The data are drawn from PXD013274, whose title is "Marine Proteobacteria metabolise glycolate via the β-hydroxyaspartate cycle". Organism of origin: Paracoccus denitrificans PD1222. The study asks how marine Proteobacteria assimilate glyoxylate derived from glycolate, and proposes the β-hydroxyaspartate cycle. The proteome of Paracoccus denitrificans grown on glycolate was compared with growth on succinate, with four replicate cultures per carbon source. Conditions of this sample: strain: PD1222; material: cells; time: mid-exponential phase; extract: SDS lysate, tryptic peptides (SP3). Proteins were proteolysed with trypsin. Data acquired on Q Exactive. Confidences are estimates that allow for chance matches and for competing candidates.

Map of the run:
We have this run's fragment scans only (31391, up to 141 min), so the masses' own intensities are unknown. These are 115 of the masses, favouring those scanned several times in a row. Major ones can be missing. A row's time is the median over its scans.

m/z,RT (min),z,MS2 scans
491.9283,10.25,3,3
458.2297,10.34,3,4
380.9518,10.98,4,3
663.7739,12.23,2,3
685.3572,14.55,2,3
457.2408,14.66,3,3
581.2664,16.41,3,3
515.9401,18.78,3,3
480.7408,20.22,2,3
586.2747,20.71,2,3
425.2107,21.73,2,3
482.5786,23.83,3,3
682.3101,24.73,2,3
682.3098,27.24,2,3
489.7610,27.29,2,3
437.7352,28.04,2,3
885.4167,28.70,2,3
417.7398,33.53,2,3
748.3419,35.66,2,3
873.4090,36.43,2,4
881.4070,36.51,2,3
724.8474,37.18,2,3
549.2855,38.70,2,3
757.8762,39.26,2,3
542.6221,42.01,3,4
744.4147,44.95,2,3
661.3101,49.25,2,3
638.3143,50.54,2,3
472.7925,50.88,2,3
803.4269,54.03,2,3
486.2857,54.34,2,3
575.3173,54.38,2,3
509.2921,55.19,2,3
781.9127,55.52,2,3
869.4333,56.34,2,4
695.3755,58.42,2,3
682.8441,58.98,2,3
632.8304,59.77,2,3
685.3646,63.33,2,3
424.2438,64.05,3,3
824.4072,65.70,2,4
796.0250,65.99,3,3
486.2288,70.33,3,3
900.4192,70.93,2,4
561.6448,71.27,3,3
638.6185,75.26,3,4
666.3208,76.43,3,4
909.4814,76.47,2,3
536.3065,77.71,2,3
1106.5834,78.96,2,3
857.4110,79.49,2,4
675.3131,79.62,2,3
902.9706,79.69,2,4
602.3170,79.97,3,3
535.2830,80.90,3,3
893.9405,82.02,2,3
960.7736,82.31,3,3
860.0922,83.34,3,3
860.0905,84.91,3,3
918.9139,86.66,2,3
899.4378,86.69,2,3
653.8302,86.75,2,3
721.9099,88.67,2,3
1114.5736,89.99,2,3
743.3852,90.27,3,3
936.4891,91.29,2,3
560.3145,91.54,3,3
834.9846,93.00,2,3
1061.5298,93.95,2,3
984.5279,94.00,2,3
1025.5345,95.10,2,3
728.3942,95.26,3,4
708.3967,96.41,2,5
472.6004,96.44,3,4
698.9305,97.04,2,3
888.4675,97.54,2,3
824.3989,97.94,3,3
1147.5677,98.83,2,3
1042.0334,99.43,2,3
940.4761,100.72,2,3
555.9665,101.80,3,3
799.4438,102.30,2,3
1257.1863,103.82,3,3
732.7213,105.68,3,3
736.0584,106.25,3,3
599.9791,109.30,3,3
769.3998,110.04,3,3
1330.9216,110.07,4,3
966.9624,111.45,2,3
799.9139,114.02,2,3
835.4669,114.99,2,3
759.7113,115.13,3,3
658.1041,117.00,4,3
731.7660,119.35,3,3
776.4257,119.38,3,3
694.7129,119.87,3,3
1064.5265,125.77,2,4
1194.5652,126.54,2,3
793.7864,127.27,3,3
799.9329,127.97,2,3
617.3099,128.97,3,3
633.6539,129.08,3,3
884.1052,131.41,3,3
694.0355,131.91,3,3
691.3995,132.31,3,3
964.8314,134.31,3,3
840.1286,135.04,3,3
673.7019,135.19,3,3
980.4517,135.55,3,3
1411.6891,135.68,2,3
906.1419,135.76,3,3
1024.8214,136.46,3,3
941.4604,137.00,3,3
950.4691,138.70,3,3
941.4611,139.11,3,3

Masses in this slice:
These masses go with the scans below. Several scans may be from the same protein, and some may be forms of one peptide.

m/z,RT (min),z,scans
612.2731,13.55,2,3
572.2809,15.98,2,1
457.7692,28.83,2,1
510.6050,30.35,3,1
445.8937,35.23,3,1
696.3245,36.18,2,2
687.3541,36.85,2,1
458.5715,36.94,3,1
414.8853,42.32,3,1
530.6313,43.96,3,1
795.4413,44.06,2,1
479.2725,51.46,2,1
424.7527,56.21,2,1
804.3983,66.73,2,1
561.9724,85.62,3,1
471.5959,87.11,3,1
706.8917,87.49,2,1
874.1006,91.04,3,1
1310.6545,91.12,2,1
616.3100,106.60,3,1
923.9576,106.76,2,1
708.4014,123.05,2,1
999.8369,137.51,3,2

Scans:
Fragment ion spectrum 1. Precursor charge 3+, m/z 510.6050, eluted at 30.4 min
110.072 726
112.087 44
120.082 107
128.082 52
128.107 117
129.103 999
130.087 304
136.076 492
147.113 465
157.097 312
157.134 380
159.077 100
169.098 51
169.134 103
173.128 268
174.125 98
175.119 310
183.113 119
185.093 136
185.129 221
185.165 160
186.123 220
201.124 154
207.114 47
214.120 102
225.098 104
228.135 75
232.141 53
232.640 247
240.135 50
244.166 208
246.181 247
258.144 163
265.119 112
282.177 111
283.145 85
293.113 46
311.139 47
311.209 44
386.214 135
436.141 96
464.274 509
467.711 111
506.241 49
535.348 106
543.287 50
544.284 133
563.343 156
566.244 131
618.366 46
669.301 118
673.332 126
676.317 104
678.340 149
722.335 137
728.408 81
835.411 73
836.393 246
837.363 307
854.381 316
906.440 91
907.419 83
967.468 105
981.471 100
Assigned peaks: 175.119 is y1 +R, 506.241 is y4 +MAE, 669.301 is y5 +Y, 854.381 is y7 +GQ, 967.468 is y8 +I, 464.274 is b4, 232.640 is b4(2+), 563.343 is b5 +V, 282.177 is b5(2+), 837.363 is y7-NH3, 535.348 is a5, 110.072 is immonium H, 112.087 is immonium R-NH3, 136.076 is immonium Y
Matches:
* RVAHVIGQYMAER	98%

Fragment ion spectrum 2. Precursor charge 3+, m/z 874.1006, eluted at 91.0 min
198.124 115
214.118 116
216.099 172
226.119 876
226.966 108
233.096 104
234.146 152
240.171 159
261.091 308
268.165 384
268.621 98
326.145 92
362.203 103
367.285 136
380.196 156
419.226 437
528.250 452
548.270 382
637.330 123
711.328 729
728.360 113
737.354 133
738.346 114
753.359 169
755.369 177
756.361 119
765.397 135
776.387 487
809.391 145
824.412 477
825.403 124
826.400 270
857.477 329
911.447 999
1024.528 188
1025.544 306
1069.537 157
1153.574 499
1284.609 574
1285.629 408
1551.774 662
Assigned peaks: 234.146 is y2 +SK, 362.203 is y4 +GA, 419.226 is y5 +G, 548.270 is y6 +E, 711.328 is y7 +Y, 824.412 is y8 +L, 911.447 is y9 +S, 1024.528 is y10 +I, 1153.574 is y11 +E, 1284.609 is y12 +M, 1551.774 is y15 +PGI, 776.387 is y15(2+), 216.099 is b2 +SQ, 1069.537 is b10, 755.369 is b7-H2O, 756.361 is b7-NH3, 826.400 is b8-H2O, 198.124 is int. PQ-CO, 226.119 is int. PQ, 233.096 is int. ME-CO, 261.091 is int. ME, 268.165 is int. PGI, 380.196 is int. PQPG, 528.250 is int. PGIME
Matches:
* SQNQTTIAPQPGIMEISLYEGGASK	99%

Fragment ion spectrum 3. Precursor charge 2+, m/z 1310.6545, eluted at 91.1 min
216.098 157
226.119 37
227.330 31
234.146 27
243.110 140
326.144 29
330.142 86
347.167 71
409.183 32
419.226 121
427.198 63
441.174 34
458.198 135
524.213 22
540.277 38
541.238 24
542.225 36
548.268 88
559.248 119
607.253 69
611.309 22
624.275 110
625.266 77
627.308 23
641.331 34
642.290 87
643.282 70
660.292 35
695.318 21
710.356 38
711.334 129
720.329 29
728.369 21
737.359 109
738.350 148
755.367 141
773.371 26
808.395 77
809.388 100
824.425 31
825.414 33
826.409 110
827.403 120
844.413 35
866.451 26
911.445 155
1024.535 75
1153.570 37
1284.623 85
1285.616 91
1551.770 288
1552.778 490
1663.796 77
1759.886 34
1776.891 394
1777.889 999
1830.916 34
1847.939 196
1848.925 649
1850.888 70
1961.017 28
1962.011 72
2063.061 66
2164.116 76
Same neutral mass as scan 2, at another charge and at about the same time. Recurring here: that scan's y6, y7, y8, y9, y10, y11, y12 and y15.
Assigned peaks: 234.146 is y2 +SK, 419.226 is y5 +GGA, 548.268 is y6 +E, 711.334 is y7 +Y, 824.425 is y8 +L, 911.445 is y9 +S, 1024.535 is y10 +I, 1153.570 is y11 +E, 1284.623 is y12 +M, 1551.770 is y15 +PGI, 1776.891 is y17 +PQ, 1847.939 is y18 +A, 1961.017 is y19 +I, 216.098 is b2 +SQ, 330.142 is b3 +N, 458.198 is b4 +Q, 559.248 is b5 +T, 660.292 is b6 +T, 773.371 is b7 +I, 844.413 is b8 +A, 1759.886 is y17-NH3, 1830.916 is y18-NH3, 441.174 is b4-NH3, 541.238 is b5-H2O, 542.225 is b5-NH3, 642.290 is b6-H2O, 755.367 is b7-H2O, 826.409 is b8-H2O, 827.403 is b8-NH3, 226.119 is int. PQ, 243.110 is int. QN, 641.331 is int. PGIMEI, 1285.616 is y12 isotope, 1552.778 is y15 isotope
Matches:
* SQNQTTIAPQPGIMEISLYEGGASK	99%

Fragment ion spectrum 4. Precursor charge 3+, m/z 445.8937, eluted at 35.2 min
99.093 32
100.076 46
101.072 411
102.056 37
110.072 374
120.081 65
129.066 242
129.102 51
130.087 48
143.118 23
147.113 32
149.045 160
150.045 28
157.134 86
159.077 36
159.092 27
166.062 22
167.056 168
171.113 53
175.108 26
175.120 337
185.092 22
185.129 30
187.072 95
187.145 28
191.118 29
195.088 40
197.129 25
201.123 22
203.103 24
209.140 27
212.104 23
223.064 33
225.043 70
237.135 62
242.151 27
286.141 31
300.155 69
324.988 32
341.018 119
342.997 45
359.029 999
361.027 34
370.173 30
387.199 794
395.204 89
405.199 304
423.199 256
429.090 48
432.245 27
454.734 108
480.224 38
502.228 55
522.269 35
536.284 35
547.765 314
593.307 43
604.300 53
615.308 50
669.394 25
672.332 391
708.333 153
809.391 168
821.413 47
Assigned peaks: 175.120 is y1 +R, 387.199 is y3 +PD, 502.228 is y4 +D, 615.308 is y5 +L, 672.332 is y6 +G, 809.391 is y7 +H, 405.199 is y7(2+), 454.734 is y8(2+) +V, 547.765 is y10(2+) +GE, 129.066 is b2 +GA, 242.151 is b3 +I, 370.173 is y3-NH3, 101.072 is a2, 143.118 is int. IG-CO, 157.134 is int. AI-CO, 159.077 is int. GE-CO, 171.113 is int. IG, 185.129 is int. AI, 187.072 is int. GE, 195.088 is int. HG, 209.140 is int. VH-CO, 237.135 is int. VH, 286.141 is int. GEV, 300.155 is int. IGE, 423.199 is int. GEVH, 102.056 is immonium E, 110.072 is immonium H
Matches:
* GAIGEVHGLDPDR	99%

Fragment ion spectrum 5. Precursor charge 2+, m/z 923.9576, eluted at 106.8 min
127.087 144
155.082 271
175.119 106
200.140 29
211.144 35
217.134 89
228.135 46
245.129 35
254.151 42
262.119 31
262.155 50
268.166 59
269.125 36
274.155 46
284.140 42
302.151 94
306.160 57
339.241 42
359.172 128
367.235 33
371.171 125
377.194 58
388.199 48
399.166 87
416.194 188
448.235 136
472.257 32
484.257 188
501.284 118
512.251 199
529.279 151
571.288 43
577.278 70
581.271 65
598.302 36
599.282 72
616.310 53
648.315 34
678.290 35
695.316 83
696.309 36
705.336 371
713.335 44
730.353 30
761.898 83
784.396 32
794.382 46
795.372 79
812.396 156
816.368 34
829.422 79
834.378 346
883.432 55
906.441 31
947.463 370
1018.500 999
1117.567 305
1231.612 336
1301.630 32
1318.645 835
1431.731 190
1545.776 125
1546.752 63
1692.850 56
Assigned peaks: 175.119 is y1 +R, 306.160 is y2 +M, 377.194 is y3 +A, 448.235 is y4 +A, 577.278 is y5 +E, 648.315 is y6 +A, 705.336 is y7 +G, 834.378 is y8 +E, 947.463 is y9 +L, 1018.500 is y10 +A, 1117.567 is y11 +V, 1231.612 is y12 +N, 1318.645 is y13 +S, 1431.731 is y14 +L, 1545.776 is y15 +N, 1692.850 is y16 +F, 155.082 is b2 +GP, 302.151 is b3 +F, 416.194 is b4 +N, 529.279 is b5 +L, 616.310 is b6 +S, 730.353 is b7 +N, 829.422 is b8 +V, 816.368 is y8-H2O, 284.140 is b3-H2O, 399.166 is b4-NH3, 512.251 is b5-NH3, 598.302 is b6-H2O, 599.282 is b6-NH3, 812.396 is b8-NH3, 883.432 is b9-NH3, 127.087 is a2, 274.155 is a3, 388.199 is a4, 501.284 is a5, 200.140 is int. NL-CO, 217.134 is int. PF-CO, 228.135 is int. NL, 245.129 is int. PF, 262.119 is int. FN, 359.172 is int. PFN, 472.257 is int. PFNL
Matches:
* GPFNLSNVALEGAEAAMR	99%

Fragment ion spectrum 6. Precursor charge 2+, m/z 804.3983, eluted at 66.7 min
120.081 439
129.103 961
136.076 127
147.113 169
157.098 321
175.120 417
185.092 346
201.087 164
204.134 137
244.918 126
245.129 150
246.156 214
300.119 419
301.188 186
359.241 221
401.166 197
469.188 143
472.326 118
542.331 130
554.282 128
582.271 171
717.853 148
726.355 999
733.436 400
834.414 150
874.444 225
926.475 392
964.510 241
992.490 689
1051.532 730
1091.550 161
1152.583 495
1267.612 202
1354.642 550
Assigned peaks: 175.120 is y1 +R, 246.156 is y2 +A, 359.241 is y3 +L, 472.326 is y4 +I, 733.436 is y6 +NF, 964.510 is y8 +C(+57.02)A, 1051.532 is y9 +S, 1152.583 is y10 +T, 1267.612 is y11 +D, 1354.642 is y12 +S, 726.355 is y13(2+) +P, 157.098 is b2 +GV, 129.103 is a2, 185.092 is int. PS, 300.119 is int. PSD, 401.166 is int. PSDT, 120.081 is immonium F
Matches:
* GVPSDTSC(+57.02)ANFILAR	99%

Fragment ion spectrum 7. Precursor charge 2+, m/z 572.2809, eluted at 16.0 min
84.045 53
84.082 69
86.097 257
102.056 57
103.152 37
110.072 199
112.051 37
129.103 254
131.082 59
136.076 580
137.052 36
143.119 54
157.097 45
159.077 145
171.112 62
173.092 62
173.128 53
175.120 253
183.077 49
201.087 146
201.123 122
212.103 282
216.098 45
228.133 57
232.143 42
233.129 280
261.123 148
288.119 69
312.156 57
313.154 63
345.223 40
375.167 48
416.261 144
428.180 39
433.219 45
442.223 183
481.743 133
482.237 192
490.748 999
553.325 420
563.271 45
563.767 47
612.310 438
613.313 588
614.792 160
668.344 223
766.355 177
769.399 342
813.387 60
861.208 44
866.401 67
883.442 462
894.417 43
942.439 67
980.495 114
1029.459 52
Assigned peaks: 175.120 is y1 +R, 345.223 is y3 +GL, 416.261 is y4 +A, 553.325 is y5 +H, 668.344 is y6 +D, 769.399 is y7 +T, 883.442 is y8 +N, 442.223 is y8(2+), 980.495 is y9 +P, 490.748 is y9(2+), 261.123 is b2 +YP, 375.167 is b3 +N, 866.401 is y8-NH3, 433.219 is y8-H2O(2+), 481.743 is y9-H2O(2+), 482.237 is y9-NH3(2+), 233.129 is a2, 563.271 is prec-H2O(2+), 563.767 is prec-NH3(2+), 143.119 is int. GL-CO, 171.112 is int. GL, 212.103 is int. PN, 216.098 is int. NT, 428.180 is int. PNTD, 86.097 is immonium L/I, 110.072 is immonium H, 136.076 is immonium Y
Matches:
* YPNTDHAGLR	99%

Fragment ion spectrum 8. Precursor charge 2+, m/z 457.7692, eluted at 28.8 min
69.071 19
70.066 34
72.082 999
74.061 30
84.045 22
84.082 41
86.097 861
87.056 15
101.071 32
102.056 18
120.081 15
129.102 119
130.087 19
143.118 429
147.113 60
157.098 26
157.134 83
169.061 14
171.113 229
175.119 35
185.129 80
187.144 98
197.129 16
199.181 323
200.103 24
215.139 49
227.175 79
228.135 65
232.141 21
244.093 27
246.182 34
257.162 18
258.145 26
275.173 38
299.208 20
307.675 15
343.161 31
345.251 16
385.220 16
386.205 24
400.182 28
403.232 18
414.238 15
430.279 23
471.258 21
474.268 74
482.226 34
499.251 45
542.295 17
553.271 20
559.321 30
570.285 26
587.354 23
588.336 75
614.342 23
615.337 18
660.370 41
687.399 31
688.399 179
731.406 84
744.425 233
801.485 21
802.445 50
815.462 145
Assigned peaks: 147.113 is y1 +K, 246.182 is y2 +V, 345.251 is y3 +V, 588.336 is y5 +EN, 687.399 is y6 +V, 744.425 is y7 +G, 815.462 is y8 +A, 171.113 is b2 +VA, 228.135 is b3 +G, 570.285 is b6 +VEN, 129.102 is y1-H2O, 130.087 is y1-NH3, 143.118 is a2, 542.295 is a6, 157.098 is int. GV, 244.093 is int. EN, 343.161 is int. VEN, 400.182 is int. GVEN, 72.082 is immonium V, 84.045 is immonium E-H2O, 84.082 is immonium K-NH3, 87.056 is immonium N, 102.056 is immonium E
Matches:
* VAGVENVVK	99%
Probable second peptide in the scan: IITIAQQK, charge 2, m/z 457.79; its peaks: 227.175 is b2, 275.173 is y2, 403.232 is y3, 474.268 is y4, 587.354 is y5, 688.399 is y6, 801.485 is y7

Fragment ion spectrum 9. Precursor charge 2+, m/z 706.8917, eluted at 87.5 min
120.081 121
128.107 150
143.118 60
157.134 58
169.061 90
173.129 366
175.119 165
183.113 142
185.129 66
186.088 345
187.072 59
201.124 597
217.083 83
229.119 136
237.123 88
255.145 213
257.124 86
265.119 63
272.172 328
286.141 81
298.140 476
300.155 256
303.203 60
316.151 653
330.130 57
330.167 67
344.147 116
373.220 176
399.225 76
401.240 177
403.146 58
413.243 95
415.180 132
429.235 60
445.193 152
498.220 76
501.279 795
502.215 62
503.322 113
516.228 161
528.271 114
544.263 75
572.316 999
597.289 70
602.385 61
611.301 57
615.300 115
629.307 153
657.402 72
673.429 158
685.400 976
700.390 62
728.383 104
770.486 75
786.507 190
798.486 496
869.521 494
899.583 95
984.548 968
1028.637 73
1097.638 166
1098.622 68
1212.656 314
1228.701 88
Assigned peaks: 175.119 is y1 +R, 272.172 is y2 +P, 373.220 is y3 +T, 501.279 is y5 +GA, 572.316 is y6 +A, 685.400 is y7 +I, 798.486 is y8 +L, 869.521 is y9 +A, 984.548 is y10 +D, 1097.638 is y11 +I, 1212.656 is y12 +D, 201.124 is b2 +VT, 316.151 is b3 +D, 429.235 is b4 +I, 544.263 is b5 +D, 615.300 is b6 +A, 728.383 is b7 +L, 255.145 is y2-NH3, 183.113 is b2-H2O, 298.140 is b3-H2O, 597.289 is b6-H2O, 173.129 is a2, 401.240 is a4, 700.390 is a7, 157.134 is int. AL-CO, 185.129 is int. AL, 187.072 is int. DA, 217.083 is int. TD, 229.119 is int. DI, 300.155 is int. IDA, 330.167 is int. TDI, 344.147 is int. DID, 413.243 is int. IDAL, 415.180 is int. DIDA, 445.193 is int. TDID
Matches:
* VTDIDALIAGATPR	99%

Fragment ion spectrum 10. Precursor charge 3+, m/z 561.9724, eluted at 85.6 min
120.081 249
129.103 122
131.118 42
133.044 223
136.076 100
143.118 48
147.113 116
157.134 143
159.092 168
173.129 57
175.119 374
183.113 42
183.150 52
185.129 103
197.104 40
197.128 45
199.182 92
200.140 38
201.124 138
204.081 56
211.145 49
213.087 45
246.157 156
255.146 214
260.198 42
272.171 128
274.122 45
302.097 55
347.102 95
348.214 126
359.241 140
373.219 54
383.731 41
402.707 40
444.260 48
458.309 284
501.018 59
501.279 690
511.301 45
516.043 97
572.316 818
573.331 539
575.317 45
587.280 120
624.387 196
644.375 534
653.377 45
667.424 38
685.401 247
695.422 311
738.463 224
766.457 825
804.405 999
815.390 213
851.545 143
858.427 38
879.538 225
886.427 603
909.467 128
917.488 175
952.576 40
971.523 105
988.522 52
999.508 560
Compared with scan 9, this peptide measures about 271.13 Da heavier. Recurring here: scan 9's y1, y2, y3, y5, y6 and y7. Moved by the same mass: that scan's b3 to 587.280 (b5 here), b5 to 815.390 (b7 here), b6 to 886.427 (b8 here), b7 to 999.508 (b9 here).
Assigned peaks: 175.119 is y1 +R, 272.171 is y2 +P, 373.219 is y3 +T, 444.260 is y4 +A, 501.279 is y5 +G, 572.316 is y6 +A, 685.401 is y7 +I, 587.280 is b5, 815.390 is b7 +ID, 886.427 is b8 +A, 999.508 is b9 +L, 255.146 is y2-NH3, 858.427 is a8, 971.523 is a9
Matches:
* DRVTDIDALIAGATPR	99%
Probable second peptide in the scan: GRPISIAAIC(+57.02)ADVLAR, charge 3, m/z 561.65; its peaks: 246.157 is y2, 359.241 is y3, 458.309 is y4, 511.301 is b5, 624.387 is b6, 644.375 is y6, 695.422 is b7, 766.457 is b8, 804.405 is y7, 879.538 is b9, 917.488 is y8, 988.522 is y9

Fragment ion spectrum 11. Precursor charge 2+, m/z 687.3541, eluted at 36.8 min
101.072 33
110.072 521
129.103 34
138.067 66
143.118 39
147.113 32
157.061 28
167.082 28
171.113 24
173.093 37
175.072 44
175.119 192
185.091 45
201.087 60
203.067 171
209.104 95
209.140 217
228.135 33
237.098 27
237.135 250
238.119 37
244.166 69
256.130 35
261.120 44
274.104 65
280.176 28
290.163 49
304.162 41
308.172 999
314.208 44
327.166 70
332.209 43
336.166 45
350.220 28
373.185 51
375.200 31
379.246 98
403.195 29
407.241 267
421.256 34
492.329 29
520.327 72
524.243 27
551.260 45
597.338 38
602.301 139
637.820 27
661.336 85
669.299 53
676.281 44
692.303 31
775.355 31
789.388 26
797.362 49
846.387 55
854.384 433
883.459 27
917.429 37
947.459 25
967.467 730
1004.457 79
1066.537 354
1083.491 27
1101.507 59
Relative to scan 1, the neutral mass is about 156.10 Da lighter. Shared peaks include that scan's y1, y5, y7 and y8. Moved by the same mass: scan 1's b4 to 308.172 (b3 here), b5 to 407.241 (b4 here).
Assigned peaks: 175.119 is y1 +R, 304.162 is y2 +E, 375.200 is y3 +A, 669.299 is y5 +YM, 797.362 is y6 +Q, 854.384 is y7 +G, 967.467 is y8 +I, 1066.537 is y9 +V, 602.301 is y10(2+) +H, 637.820 is y11(2+) +A, 171.113 is b2 +VA, 308.172 is b3 +H, 407.241 is b4 +V, 520.327 is b5 +I, 290.163 is b3-H2O, 143.118 is a2, 280.176 is a3, 379.246 is a4, 492.329 is a5, 173.093 is int. AE-CO, 201.087 is int. AE, 209.104 is int. AH, 209.140 is int. HV-CO, 237.135 is int. HV, 350.220 is int. HVI, 421.256 is int. AHVI, 101.072 is immonium Q, 110.072 is immonium H
Matches:
* VAHVIGQYMAER	90%
* VAHVIGQFM(+15.99)AER	10%

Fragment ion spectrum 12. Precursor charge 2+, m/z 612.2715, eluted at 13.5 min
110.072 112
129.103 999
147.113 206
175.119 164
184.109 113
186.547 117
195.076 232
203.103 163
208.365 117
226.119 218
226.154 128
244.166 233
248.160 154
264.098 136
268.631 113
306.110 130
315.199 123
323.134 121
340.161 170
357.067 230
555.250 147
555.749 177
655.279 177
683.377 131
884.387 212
Assigned peaks: 147.113 is y1 +K, 248.160 is y2 +T, 655.279 is y5 +EM(+15.99)M, 884.387 is y7 +TQ, 555.250 is y9(2+) +PQ, 340.161 is b3 +NPQ, 129.103 is y1-H2O, 195.076 is b2-NH3, 323.134 is b3-NH3, 184.109 is a2, 555.749 is y9(2+) isotope
Matches:
* NPQTQEM(+15.99)MTK	75%

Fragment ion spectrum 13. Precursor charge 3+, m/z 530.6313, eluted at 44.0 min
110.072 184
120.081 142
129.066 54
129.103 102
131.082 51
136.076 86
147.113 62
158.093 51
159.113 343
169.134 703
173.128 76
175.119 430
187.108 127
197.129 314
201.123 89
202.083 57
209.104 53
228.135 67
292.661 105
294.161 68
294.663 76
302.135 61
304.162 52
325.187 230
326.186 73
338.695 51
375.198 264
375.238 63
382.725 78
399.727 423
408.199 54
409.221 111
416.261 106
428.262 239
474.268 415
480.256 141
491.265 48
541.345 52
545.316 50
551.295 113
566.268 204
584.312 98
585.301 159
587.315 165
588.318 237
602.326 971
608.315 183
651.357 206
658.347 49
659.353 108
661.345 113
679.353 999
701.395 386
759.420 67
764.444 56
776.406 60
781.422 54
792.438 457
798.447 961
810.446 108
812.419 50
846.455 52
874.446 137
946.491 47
Assigned peaks: 175.119 is y1 +R, 304.162 is y2 +E, 375.198 is y3 +A, 474.268 is y4 +V, 602.326 is y5 +Q, 701.395 is y6 +V, 798.447 is y7 +P, 399.727 is y7(2+), 201.123 is b2 +IS, 409.221 is b4 +AH, 480.256 is b5 +A, 551.295 is b6 +A, 608.315 is b7 +G, 679.353 is b8 +A, 792.438 is b9 +I, 158.093 is y1-NH3, 584.312 is y5-H2O, 585.301 is y5-NH3, 292.661 is y5-H2O(2+), 781.422 is y7-NH3, 651.357 is y13-NH3(2+), 661.345 is b8-H2O, 173.128 is a2, 764.444 is a9, 129.066 is int. AG, 169.134 is int. PV-CO, 197.129 is int. PV, 209.104 is int. AH, 228.135 is int. VQ, 325.187 is int. PVQ, 110.072 is immonium H
Matches:
* ISAHAAGAIPVQVAER	99%

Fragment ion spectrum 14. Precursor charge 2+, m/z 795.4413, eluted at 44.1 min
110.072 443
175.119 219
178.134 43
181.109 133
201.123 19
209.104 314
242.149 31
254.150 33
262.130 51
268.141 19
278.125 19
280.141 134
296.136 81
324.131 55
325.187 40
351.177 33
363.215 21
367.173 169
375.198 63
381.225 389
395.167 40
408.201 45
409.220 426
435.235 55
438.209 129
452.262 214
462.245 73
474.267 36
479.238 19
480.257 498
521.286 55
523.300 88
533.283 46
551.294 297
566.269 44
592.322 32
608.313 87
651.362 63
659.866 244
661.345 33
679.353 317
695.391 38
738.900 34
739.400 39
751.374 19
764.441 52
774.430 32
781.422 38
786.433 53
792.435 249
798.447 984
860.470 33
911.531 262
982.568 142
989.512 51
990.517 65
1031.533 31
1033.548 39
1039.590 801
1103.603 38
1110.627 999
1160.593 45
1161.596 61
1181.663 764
Same neutral mass as scan 13, at another charge and at about the same time. Shared peaks include scan 13's b6, b7, b8, b9, y1, y3, y4 and y7.
Assigned peaks: 175.119 is y1 +R, 375.198 is y3 +AE, 474.267 is y4 +V, 798.447 is y7 +PVQ, 911.531 is y8 +I, 982.568 is y9 +A, 1039.590 is y10 +G, 1110.627 is y11 +A, 1181.663 is y12 +A, 659.866 is y13(2+) +H, 695.391 is y14(2+) +A, 738.900 is y15(2+) +S, 201.123 is b2 +IS, 409.220 is b4 +AH, 480.257 is b5 +A, 551.294 is b6 +A, 608.313 is b7 +G, 679.353 is b8 +A, 792.435 is b9 +I, 781.422 is y7-NH3, 254.150 is b3-H2O, 462.245 is b5-H2O, 533.283 is b6-H2O, 661.345 is b8-H2O, 774.430 is b9-H2O, 381.225 is a4, 452.262 is a5, 523.300 is a6, 651.362 is a8, 764.441 is a9, 786.433 is prec-H2O(2+), 181.109 is int. AH-CO, 209.104 is int. AH, 242.149 is int. GAI, 278.125 is int. SAH-H2O, 280.141 is int. AHA, 296.136 is int. SAH, 325.187 is int. PVQ, 351.177 is int. AHAA, 367.173 is int. SAHA, 110.072 is immonium H, 739.400 is y15(2+) isotope
Matches:
* ISAHAAGAIPVQVAER	99%

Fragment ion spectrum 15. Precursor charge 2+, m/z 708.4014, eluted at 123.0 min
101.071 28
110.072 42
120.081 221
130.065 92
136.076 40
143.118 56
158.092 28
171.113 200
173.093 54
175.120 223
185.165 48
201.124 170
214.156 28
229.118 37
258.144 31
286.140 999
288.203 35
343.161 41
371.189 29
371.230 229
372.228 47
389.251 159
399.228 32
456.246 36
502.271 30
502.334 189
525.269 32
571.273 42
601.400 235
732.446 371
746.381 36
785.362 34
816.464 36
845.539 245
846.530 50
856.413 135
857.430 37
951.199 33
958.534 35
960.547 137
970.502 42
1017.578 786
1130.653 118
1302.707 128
Assigned peaks: 175.120 is y1 +R, 288.203 is y2 +L, 389.251 is y3 +T, 502.334 is y4 +L, 601.400 is y5 +V, 732.446 is y6 +M, 845.539 is y7 +L, 960.547 is y8 +D, 1017.578 is y9 +G, 1130.653 is y10 +L, 1302.707 is y12 +GD, 171.113 is b2 +LG, 286.140 is b3 +D, 399.228 is b4 +L, 456.246 is b5 +G, 571.273 is b6 +D, 158.092 is y1-NH3, 372.228 is y3-NH3, 143.118 is a2, 258.144 is a3, 371.230 is a4, 201.124 is int. DL-CO, 229.118 is int. DL, 343.161 is int. GDLG
Matches:
* LGDLGDLMVLTLR	99%

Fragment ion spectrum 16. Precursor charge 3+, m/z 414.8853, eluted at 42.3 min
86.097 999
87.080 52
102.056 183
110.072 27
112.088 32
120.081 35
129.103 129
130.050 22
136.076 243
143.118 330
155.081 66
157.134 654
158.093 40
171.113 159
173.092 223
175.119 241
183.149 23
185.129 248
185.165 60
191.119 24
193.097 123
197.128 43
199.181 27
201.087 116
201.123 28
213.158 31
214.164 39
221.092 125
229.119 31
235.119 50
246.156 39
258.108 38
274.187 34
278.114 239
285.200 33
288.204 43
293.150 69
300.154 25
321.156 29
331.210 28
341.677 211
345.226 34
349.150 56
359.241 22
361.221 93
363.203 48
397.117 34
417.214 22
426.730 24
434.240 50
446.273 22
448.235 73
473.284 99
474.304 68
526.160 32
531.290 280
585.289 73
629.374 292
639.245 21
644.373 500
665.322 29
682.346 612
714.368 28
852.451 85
Assigned peaks: 175.119 is y1 +R, 288.204 is y2 +L, 448.235 is y3 +C(+57.02), 585.289 is y4 +H, 293.150 is y4(2+), 682.346 is y5 +P, 341.677 is y5(2+), 852.451 is y7 +GL, 426.730 is y7(2+), 171.113 is b2 +VA, 158.093 is y1-NH3, 665.322 is y5-NH3, 143.118 is a2, 193.097 is int. GY-CO, 221.092 is int. GY, 235.119 is int. PH, 278.114 is int. GYG, 349.150 is int. AGYG, 86.097 is immonium L/I, 110.072 is immonium H, 112.088 is immonium R-NH3, 136.076 is immonium Y
Matches:
* VAGYGLPHC(+57.02)LR	99%

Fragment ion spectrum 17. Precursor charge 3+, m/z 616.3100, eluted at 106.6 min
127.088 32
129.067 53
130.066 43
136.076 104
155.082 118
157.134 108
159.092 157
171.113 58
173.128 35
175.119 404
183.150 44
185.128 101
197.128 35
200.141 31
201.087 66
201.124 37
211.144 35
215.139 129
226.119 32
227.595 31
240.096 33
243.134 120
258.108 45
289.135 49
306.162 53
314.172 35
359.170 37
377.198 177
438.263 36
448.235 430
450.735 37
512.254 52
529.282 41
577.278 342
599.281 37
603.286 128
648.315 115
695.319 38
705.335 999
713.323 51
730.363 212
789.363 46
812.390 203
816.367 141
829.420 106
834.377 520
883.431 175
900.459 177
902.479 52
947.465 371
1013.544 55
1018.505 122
The same neutral mass as scan 5, at another charge and at about the same time. Shared peaks include that scan's y3, y4, y5, y6, y7, y8, y9 and y10.
Assigned peaks: 175.119 is y1 +R, 306.162 is y2 +M, 377.198 is y3 +A, 448.235 is y4 +A, 577.278 is y5 +E, 648.315 is y6 +A, 705.335 is y7 +G, 834.377 is y8 +E, 947.465 is y9 +L, 1018.505 is y10 +A, 155.082 is b2 +GP, 529.282 is b5 +FNL, 829.420 is b8 +SNV, 900.459 is b9 +A, 1013.544 is b10 +L, 289.135 is y2-NH3, 816.367 is y8-H2O, 512.254 is b5-NH3, 599.281 is b6-NH3, 713.323 is b7-NH3, 812.390 is b8-NH3, 883.431 is b9-NH3, 127.088 is a2, 129.067 is int. GA, 157.134 is int. AL-CO, 171.113 is int. VA, 173.128 is int. LS-CO, 185.128 is int. AL, 201.087 is int. AE, 201.124 is int. LS, 215.139 is int. LE-CO, 243.134 is int. LE, 258.108 is int. EGA, 314.172 is int. ALE, 359.170 is int. PFN
Matches:
* GPFNLSNVALEGAEAAMR	99%

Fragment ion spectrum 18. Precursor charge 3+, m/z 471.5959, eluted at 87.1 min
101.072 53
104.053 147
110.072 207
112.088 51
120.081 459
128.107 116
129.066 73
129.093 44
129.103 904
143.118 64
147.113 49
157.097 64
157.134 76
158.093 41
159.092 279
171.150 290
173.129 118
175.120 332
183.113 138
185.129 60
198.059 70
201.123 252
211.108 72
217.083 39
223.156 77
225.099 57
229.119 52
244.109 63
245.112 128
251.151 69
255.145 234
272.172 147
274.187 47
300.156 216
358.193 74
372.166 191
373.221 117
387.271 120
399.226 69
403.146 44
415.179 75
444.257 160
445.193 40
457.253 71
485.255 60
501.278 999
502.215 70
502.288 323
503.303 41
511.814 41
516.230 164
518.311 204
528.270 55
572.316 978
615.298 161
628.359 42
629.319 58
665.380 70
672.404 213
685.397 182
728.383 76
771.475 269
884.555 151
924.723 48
The same neutral mass as scan 9, at another charge and at about the same time. Shared peaks include scan 9's b6, b7, y1, y2, y3, y5, y6 and y7.
Assigned peaks: 175.120 is y1 +R, 272.172 is y2 +P, 373.221 is y3 +T, 444.257 is y4 +A, 501.278 is y5 +G, 572.316 is y6 +A, 685.397 is y7 +I, 201.123 is b2 +VT, 615.298 is b6, 728.383 is b7 +L, 158.093 is y1-NH3, 255.145 is y2-NH3, 183.113 is b2-H2O, 173.129 is a2, 300.156 is int. IDA, 415.179 is int. DIDA, 445.193 is int. TDID, 112.088 is immonium R-NH3
Matches:
* VTDIDALIAGATPR	99%

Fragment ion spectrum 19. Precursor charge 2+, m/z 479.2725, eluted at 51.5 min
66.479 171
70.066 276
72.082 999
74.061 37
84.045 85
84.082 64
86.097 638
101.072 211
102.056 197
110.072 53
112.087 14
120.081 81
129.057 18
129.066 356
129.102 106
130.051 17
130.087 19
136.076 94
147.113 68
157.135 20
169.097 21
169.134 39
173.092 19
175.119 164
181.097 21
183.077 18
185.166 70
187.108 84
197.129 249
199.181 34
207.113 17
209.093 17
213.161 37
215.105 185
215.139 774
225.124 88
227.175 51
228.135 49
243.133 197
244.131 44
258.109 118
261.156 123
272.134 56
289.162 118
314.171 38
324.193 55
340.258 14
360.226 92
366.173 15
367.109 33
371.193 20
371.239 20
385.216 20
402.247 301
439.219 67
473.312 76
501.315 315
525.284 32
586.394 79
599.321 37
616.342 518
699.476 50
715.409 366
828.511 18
Assigned peaks: 175.119 is y1 +R, 289.162 is y2 +N, 402.247 is y3 +L, 501.315 is y4 +V, 616.342 is y5 +D, 715.409 is y6 +V, 243.133 is b2 +EI, 272.134 is y2-NH3, 385.216 is y3-NH3, 599.321 is y5-NH3, 225.124 is b2-H2O, 324.193 is b3-H2O, 439.219 is b4-H2O, 102.056 is a1, 215.139 is a2, 185.166 is int. IV-CO, 187.108 is int. VD-CO, 213.161 is int. IV, 215.105 is int. VD, 228.135 is int. LN, 314.171 is int. VDV, 72.082 is immonium V, 84.045 is immonium E-H2O, 86.097 is immonium L/I, 112.087 is immonium R-NH3
Matches:
* EIVDVLNR	99%
Probable second peptide in the scan: GAELLIVNK, charge 2, m/z 478.79; its peaks: 129.066 is b2, 147.113 is y1, 258.109 is b3, 261.156 is y2, 360.226 is y3, 371.193 is b4, 473.312 is y4, 586.394 is y5, 699.476 is y6

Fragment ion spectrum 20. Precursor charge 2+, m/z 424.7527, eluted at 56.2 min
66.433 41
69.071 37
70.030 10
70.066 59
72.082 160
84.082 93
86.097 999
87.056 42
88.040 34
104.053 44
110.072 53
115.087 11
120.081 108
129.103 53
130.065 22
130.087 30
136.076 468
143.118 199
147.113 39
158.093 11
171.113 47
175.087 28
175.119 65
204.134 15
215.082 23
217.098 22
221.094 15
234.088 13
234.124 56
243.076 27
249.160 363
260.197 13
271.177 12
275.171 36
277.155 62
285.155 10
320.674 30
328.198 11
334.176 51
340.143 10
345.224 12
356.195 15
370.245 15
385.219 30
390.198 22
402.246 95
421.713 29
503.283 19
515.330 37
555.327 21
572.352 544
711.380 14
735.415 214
Assigned peaks: 175.119 is y1 +R, 345.224 is y3 +GL, 402.246 is y4 +G, 515.330 is y5 +L, 572.352 is y6 +G, 735.415 is y7 +Y, 277.155 is b2 +IY, 334.176 is b3 +G, 158.093 is y1-NH3, 271.177 is y2-NH3, 328.198 is y3-NH3, 385.219 is y4-NH3, 555.327 is y6-NH3, 249.160 is a2, 143.118 is int. GL-CO, 171.113 is int. GL, 221.094 is int. YG, 285.155 is int. GLGG, 86.097 is immonium L/I, 136.076 is immonium Y
Matches:
* IYGLGGLR	99%
Probable second peptide in the scan: NFGIMAHIDAGK, charge 3, m/z 425.22; its peaks: 147.113 is y1, 204.134 is y2, 275.171 is y3, 390.198 is y4, 503.283 is y5, 711.380 is y7

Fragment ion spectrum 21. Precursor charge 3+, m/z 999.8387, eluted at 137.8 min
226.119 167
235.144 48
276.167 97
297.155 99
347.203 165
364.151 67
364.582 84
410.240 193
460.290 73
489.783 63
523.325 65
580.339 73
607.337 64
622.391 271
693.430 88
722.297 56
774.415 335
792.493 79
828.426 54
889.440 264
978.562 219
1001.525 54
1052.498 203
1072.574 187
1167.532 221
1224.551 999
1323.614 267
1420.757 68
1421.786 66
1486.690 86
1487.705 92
Assigned peaks: 276.167 is y2 +TR, 347.203 is y3 +A, 460.290 is y4 +L, 774.415 is y8, 889.440 is y9 +D, 1052.498 is y10 +Y, 1167.532 is y11 +D, 1224.551 is y12 +G, 1323.614 is y13 +V, 1486.690 is y14 +Y, 580.339 is b6, 693.430 is b7 +L, 792.493 is b8 +V, 226.119 is int. PQ, 297.155 is int. PQA, 364.151 is int. YAE, 410.240 is int. PQAI, 523.325 is int. PQAIL, 622.391 is int. PQAILV, 1487.705 is y14 isotope
Matches:
* AVPQAILVVDAAYAEYVGDYDGGAELATR	90%

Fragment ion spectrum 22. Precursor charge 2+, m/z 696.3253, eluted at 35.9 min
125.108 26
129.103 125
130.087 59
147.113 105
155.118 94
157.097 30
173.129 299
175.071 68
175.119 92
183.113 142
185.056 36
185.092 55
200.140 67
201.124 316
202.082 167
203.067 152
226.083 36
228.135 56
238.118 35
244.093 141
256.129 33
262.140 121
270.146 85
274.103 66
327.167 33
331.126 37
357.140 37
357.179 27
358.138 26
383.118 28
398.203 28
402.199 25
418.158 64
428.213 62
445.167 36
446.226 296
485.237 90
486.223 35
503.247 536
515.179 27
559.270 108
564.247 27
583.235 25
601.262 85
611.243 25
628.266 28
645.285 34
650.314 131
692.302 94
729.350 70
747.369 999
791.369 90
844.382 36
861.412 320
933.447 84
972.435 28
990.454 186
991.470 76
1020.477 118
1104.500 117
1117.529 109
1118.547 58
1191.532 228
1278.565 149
Assigned peaks: 147.113 is y1 +K, 262.140 is y2 +D, 446.226 is y4 +PS, 503.247 is y5 +G, 650.314 is y6 +F, 747.369 is y7 +P, 861.412 is y8 +N, 990.454 is y9 +E, 1104.500 is y10 +N, 1191.532 is y11 +S, 1278.565 is y12 +S, 201.124 is b2 +LS, 402.199 is b4 +SN, 645.285 is b6 +EN, 129.103 is y1-H2O, 130.087 is y1-NH3, 428.213 is y4-H2O, 485.237 is y5-H2O, 486.223 is y5-NH3, 844.382 is y8-NH3, 972.435 is y9-H2O, 183.113 is b2-H2O, 270.146 is b3-H2O, 173.129 is a2, 157.097 is int. PS-CO, 175.071 is int. SS, 185.056 is int. SD-H2O, 185.092 is int. PS, 202.082 is int. SN, 203.067 is int. SD, 226.083 is int. NE-H2O, 244.093 is int. NE, 331.126 is int. SNE, 357.140 is int. GPSD, 358.138 is int. NEN, 418.158 is int. SSNE, 445.167 is int. SNEN, 601.262 is int. PFGPSD
Matches:
* LSSNENPFGPSDK	99%

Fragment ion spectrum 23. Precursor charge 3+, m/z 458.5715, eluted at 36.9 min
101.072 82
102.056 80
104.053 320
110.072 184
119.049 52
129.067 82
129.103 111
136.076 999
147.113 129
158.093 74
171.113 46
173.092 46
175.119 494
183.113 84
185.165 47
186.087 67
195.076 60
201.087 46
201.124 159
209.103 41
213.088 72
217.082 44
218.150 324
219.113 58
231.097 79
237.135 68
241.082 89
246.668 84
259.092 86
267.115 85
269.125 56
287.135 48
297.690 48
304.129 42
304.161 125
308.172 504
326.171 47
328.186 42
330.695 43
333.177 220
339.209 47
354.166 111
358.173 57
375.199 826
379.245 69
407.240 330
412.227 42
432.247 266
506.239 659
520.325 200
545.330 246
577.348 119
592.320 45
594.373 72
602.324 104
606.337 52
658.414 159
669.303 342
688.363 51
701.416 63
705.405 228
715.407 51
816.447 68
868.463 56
The same neutral mass as scan 11, at another charge and at about the same time. The peaks in common include that scan's b2, b3, b4, b5, y1, y2, y3 and y5.
Assigned peaks: 175.119 is y1 +R, 304.161 is y2 +E, 375.199 is y3 +A, 506.239 is y4 +M, 669.303 is y5 +Y, 171.113 is b2 +VA, 308.172 is b3 +H, 407.240 is b4 +V, 520.325 is b5 +I, 577.348 is b6 +G, 705.405 is b7 +Q, 868.463 is b8 +Y, 158.093 is y1-NH3, 287.135 is y2-NH3, 358.173 is y3-NH3, 379.245 is a4, 173.092 is int. AE-CO, 186.087 is int. GQ, 201.087 is int. AE, 209.103 is int. AH, 237.135 is int. HV, 101.072 is immonium Q, 102.056 is immonium E, 104.053 is immonium M, 110.072 is immonium H, 136.076 is immonium Y
Matches:
* VAHVIGQYMAER	99%

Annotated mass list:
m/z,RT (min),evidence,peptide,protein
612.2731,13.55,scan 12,NPQTQEM(+15.99)MTK (uncertain),"Histone family protein DNA-binding protein (A1AZ25), if the peptide is right"
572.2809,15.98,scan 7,YPNTDHAGLR,hisC
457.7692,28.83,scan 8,VAGVENVVK,hisC
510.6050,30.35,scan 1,RVAHVIGQYMAER,hisC
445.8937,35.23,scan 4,GAIGEVHGLDPDR,hisC
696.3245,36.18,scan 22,LSSNENPFGPSDK,hisC
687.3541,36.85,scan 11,VAHVIGQYMAER,hisC
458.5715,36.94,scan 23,VAHVIGQYMAER,hisC
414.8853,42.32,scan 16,VAGYGLPHC(+57.02)LR,hisC
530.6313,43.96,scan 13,ISAHAAGAIPVQVAER,hisC
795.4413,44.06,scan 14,ISAHAAGAIPVQVAER,hisC
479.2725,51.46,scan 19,EIVDVLNR,hisC
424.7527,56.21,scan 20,IYGLGGLR,hisC
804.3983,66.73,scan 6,GVPSDTSC(+57.02)ANFILAR,hisC
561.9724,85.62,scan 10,DRVTDIDALIAGATPR,hisC
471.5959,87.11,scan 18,VTDIDALIAGATPR,hisC
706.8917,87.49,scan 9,VTDIDALIAGATPR,hisC
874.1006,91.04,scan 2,SQNQTTIAPQPGIMEISLYEGGASK,hisC
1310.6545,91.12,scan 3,SQNQTTIAPQPGIMEISLYEGGASK,hisC
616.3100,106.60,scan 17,GPFNLSNVALEGAEAAMR,hisC
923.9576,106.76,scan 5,GPFNLSNVALEGAEAAMR,hisC
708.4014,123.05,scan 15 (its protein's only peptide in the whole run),LGDLGDLMVLTLR,Yip1 domain-containing protein (A1B941) (rests on one peptide)
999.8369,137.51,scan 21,AVPQAILVVDAAYAEYVGDYDGGAELATR,hisC

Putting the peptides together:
- Scans 1, 2, 3, 4, 5, 6, 7, 8, 9, 10, 11, 13, 14, 16, 17, 18, 19, 20, 21, 22 and 23: 16 peptides of Histidinol-phosphate aminotransferase (hisC, Q51687). These scans cover residues 2-48, 63-85, 122-153, 181-209, 222-229, 238-245, 248-265, 292-306, 330-340 and 351-363 of its 367 residues.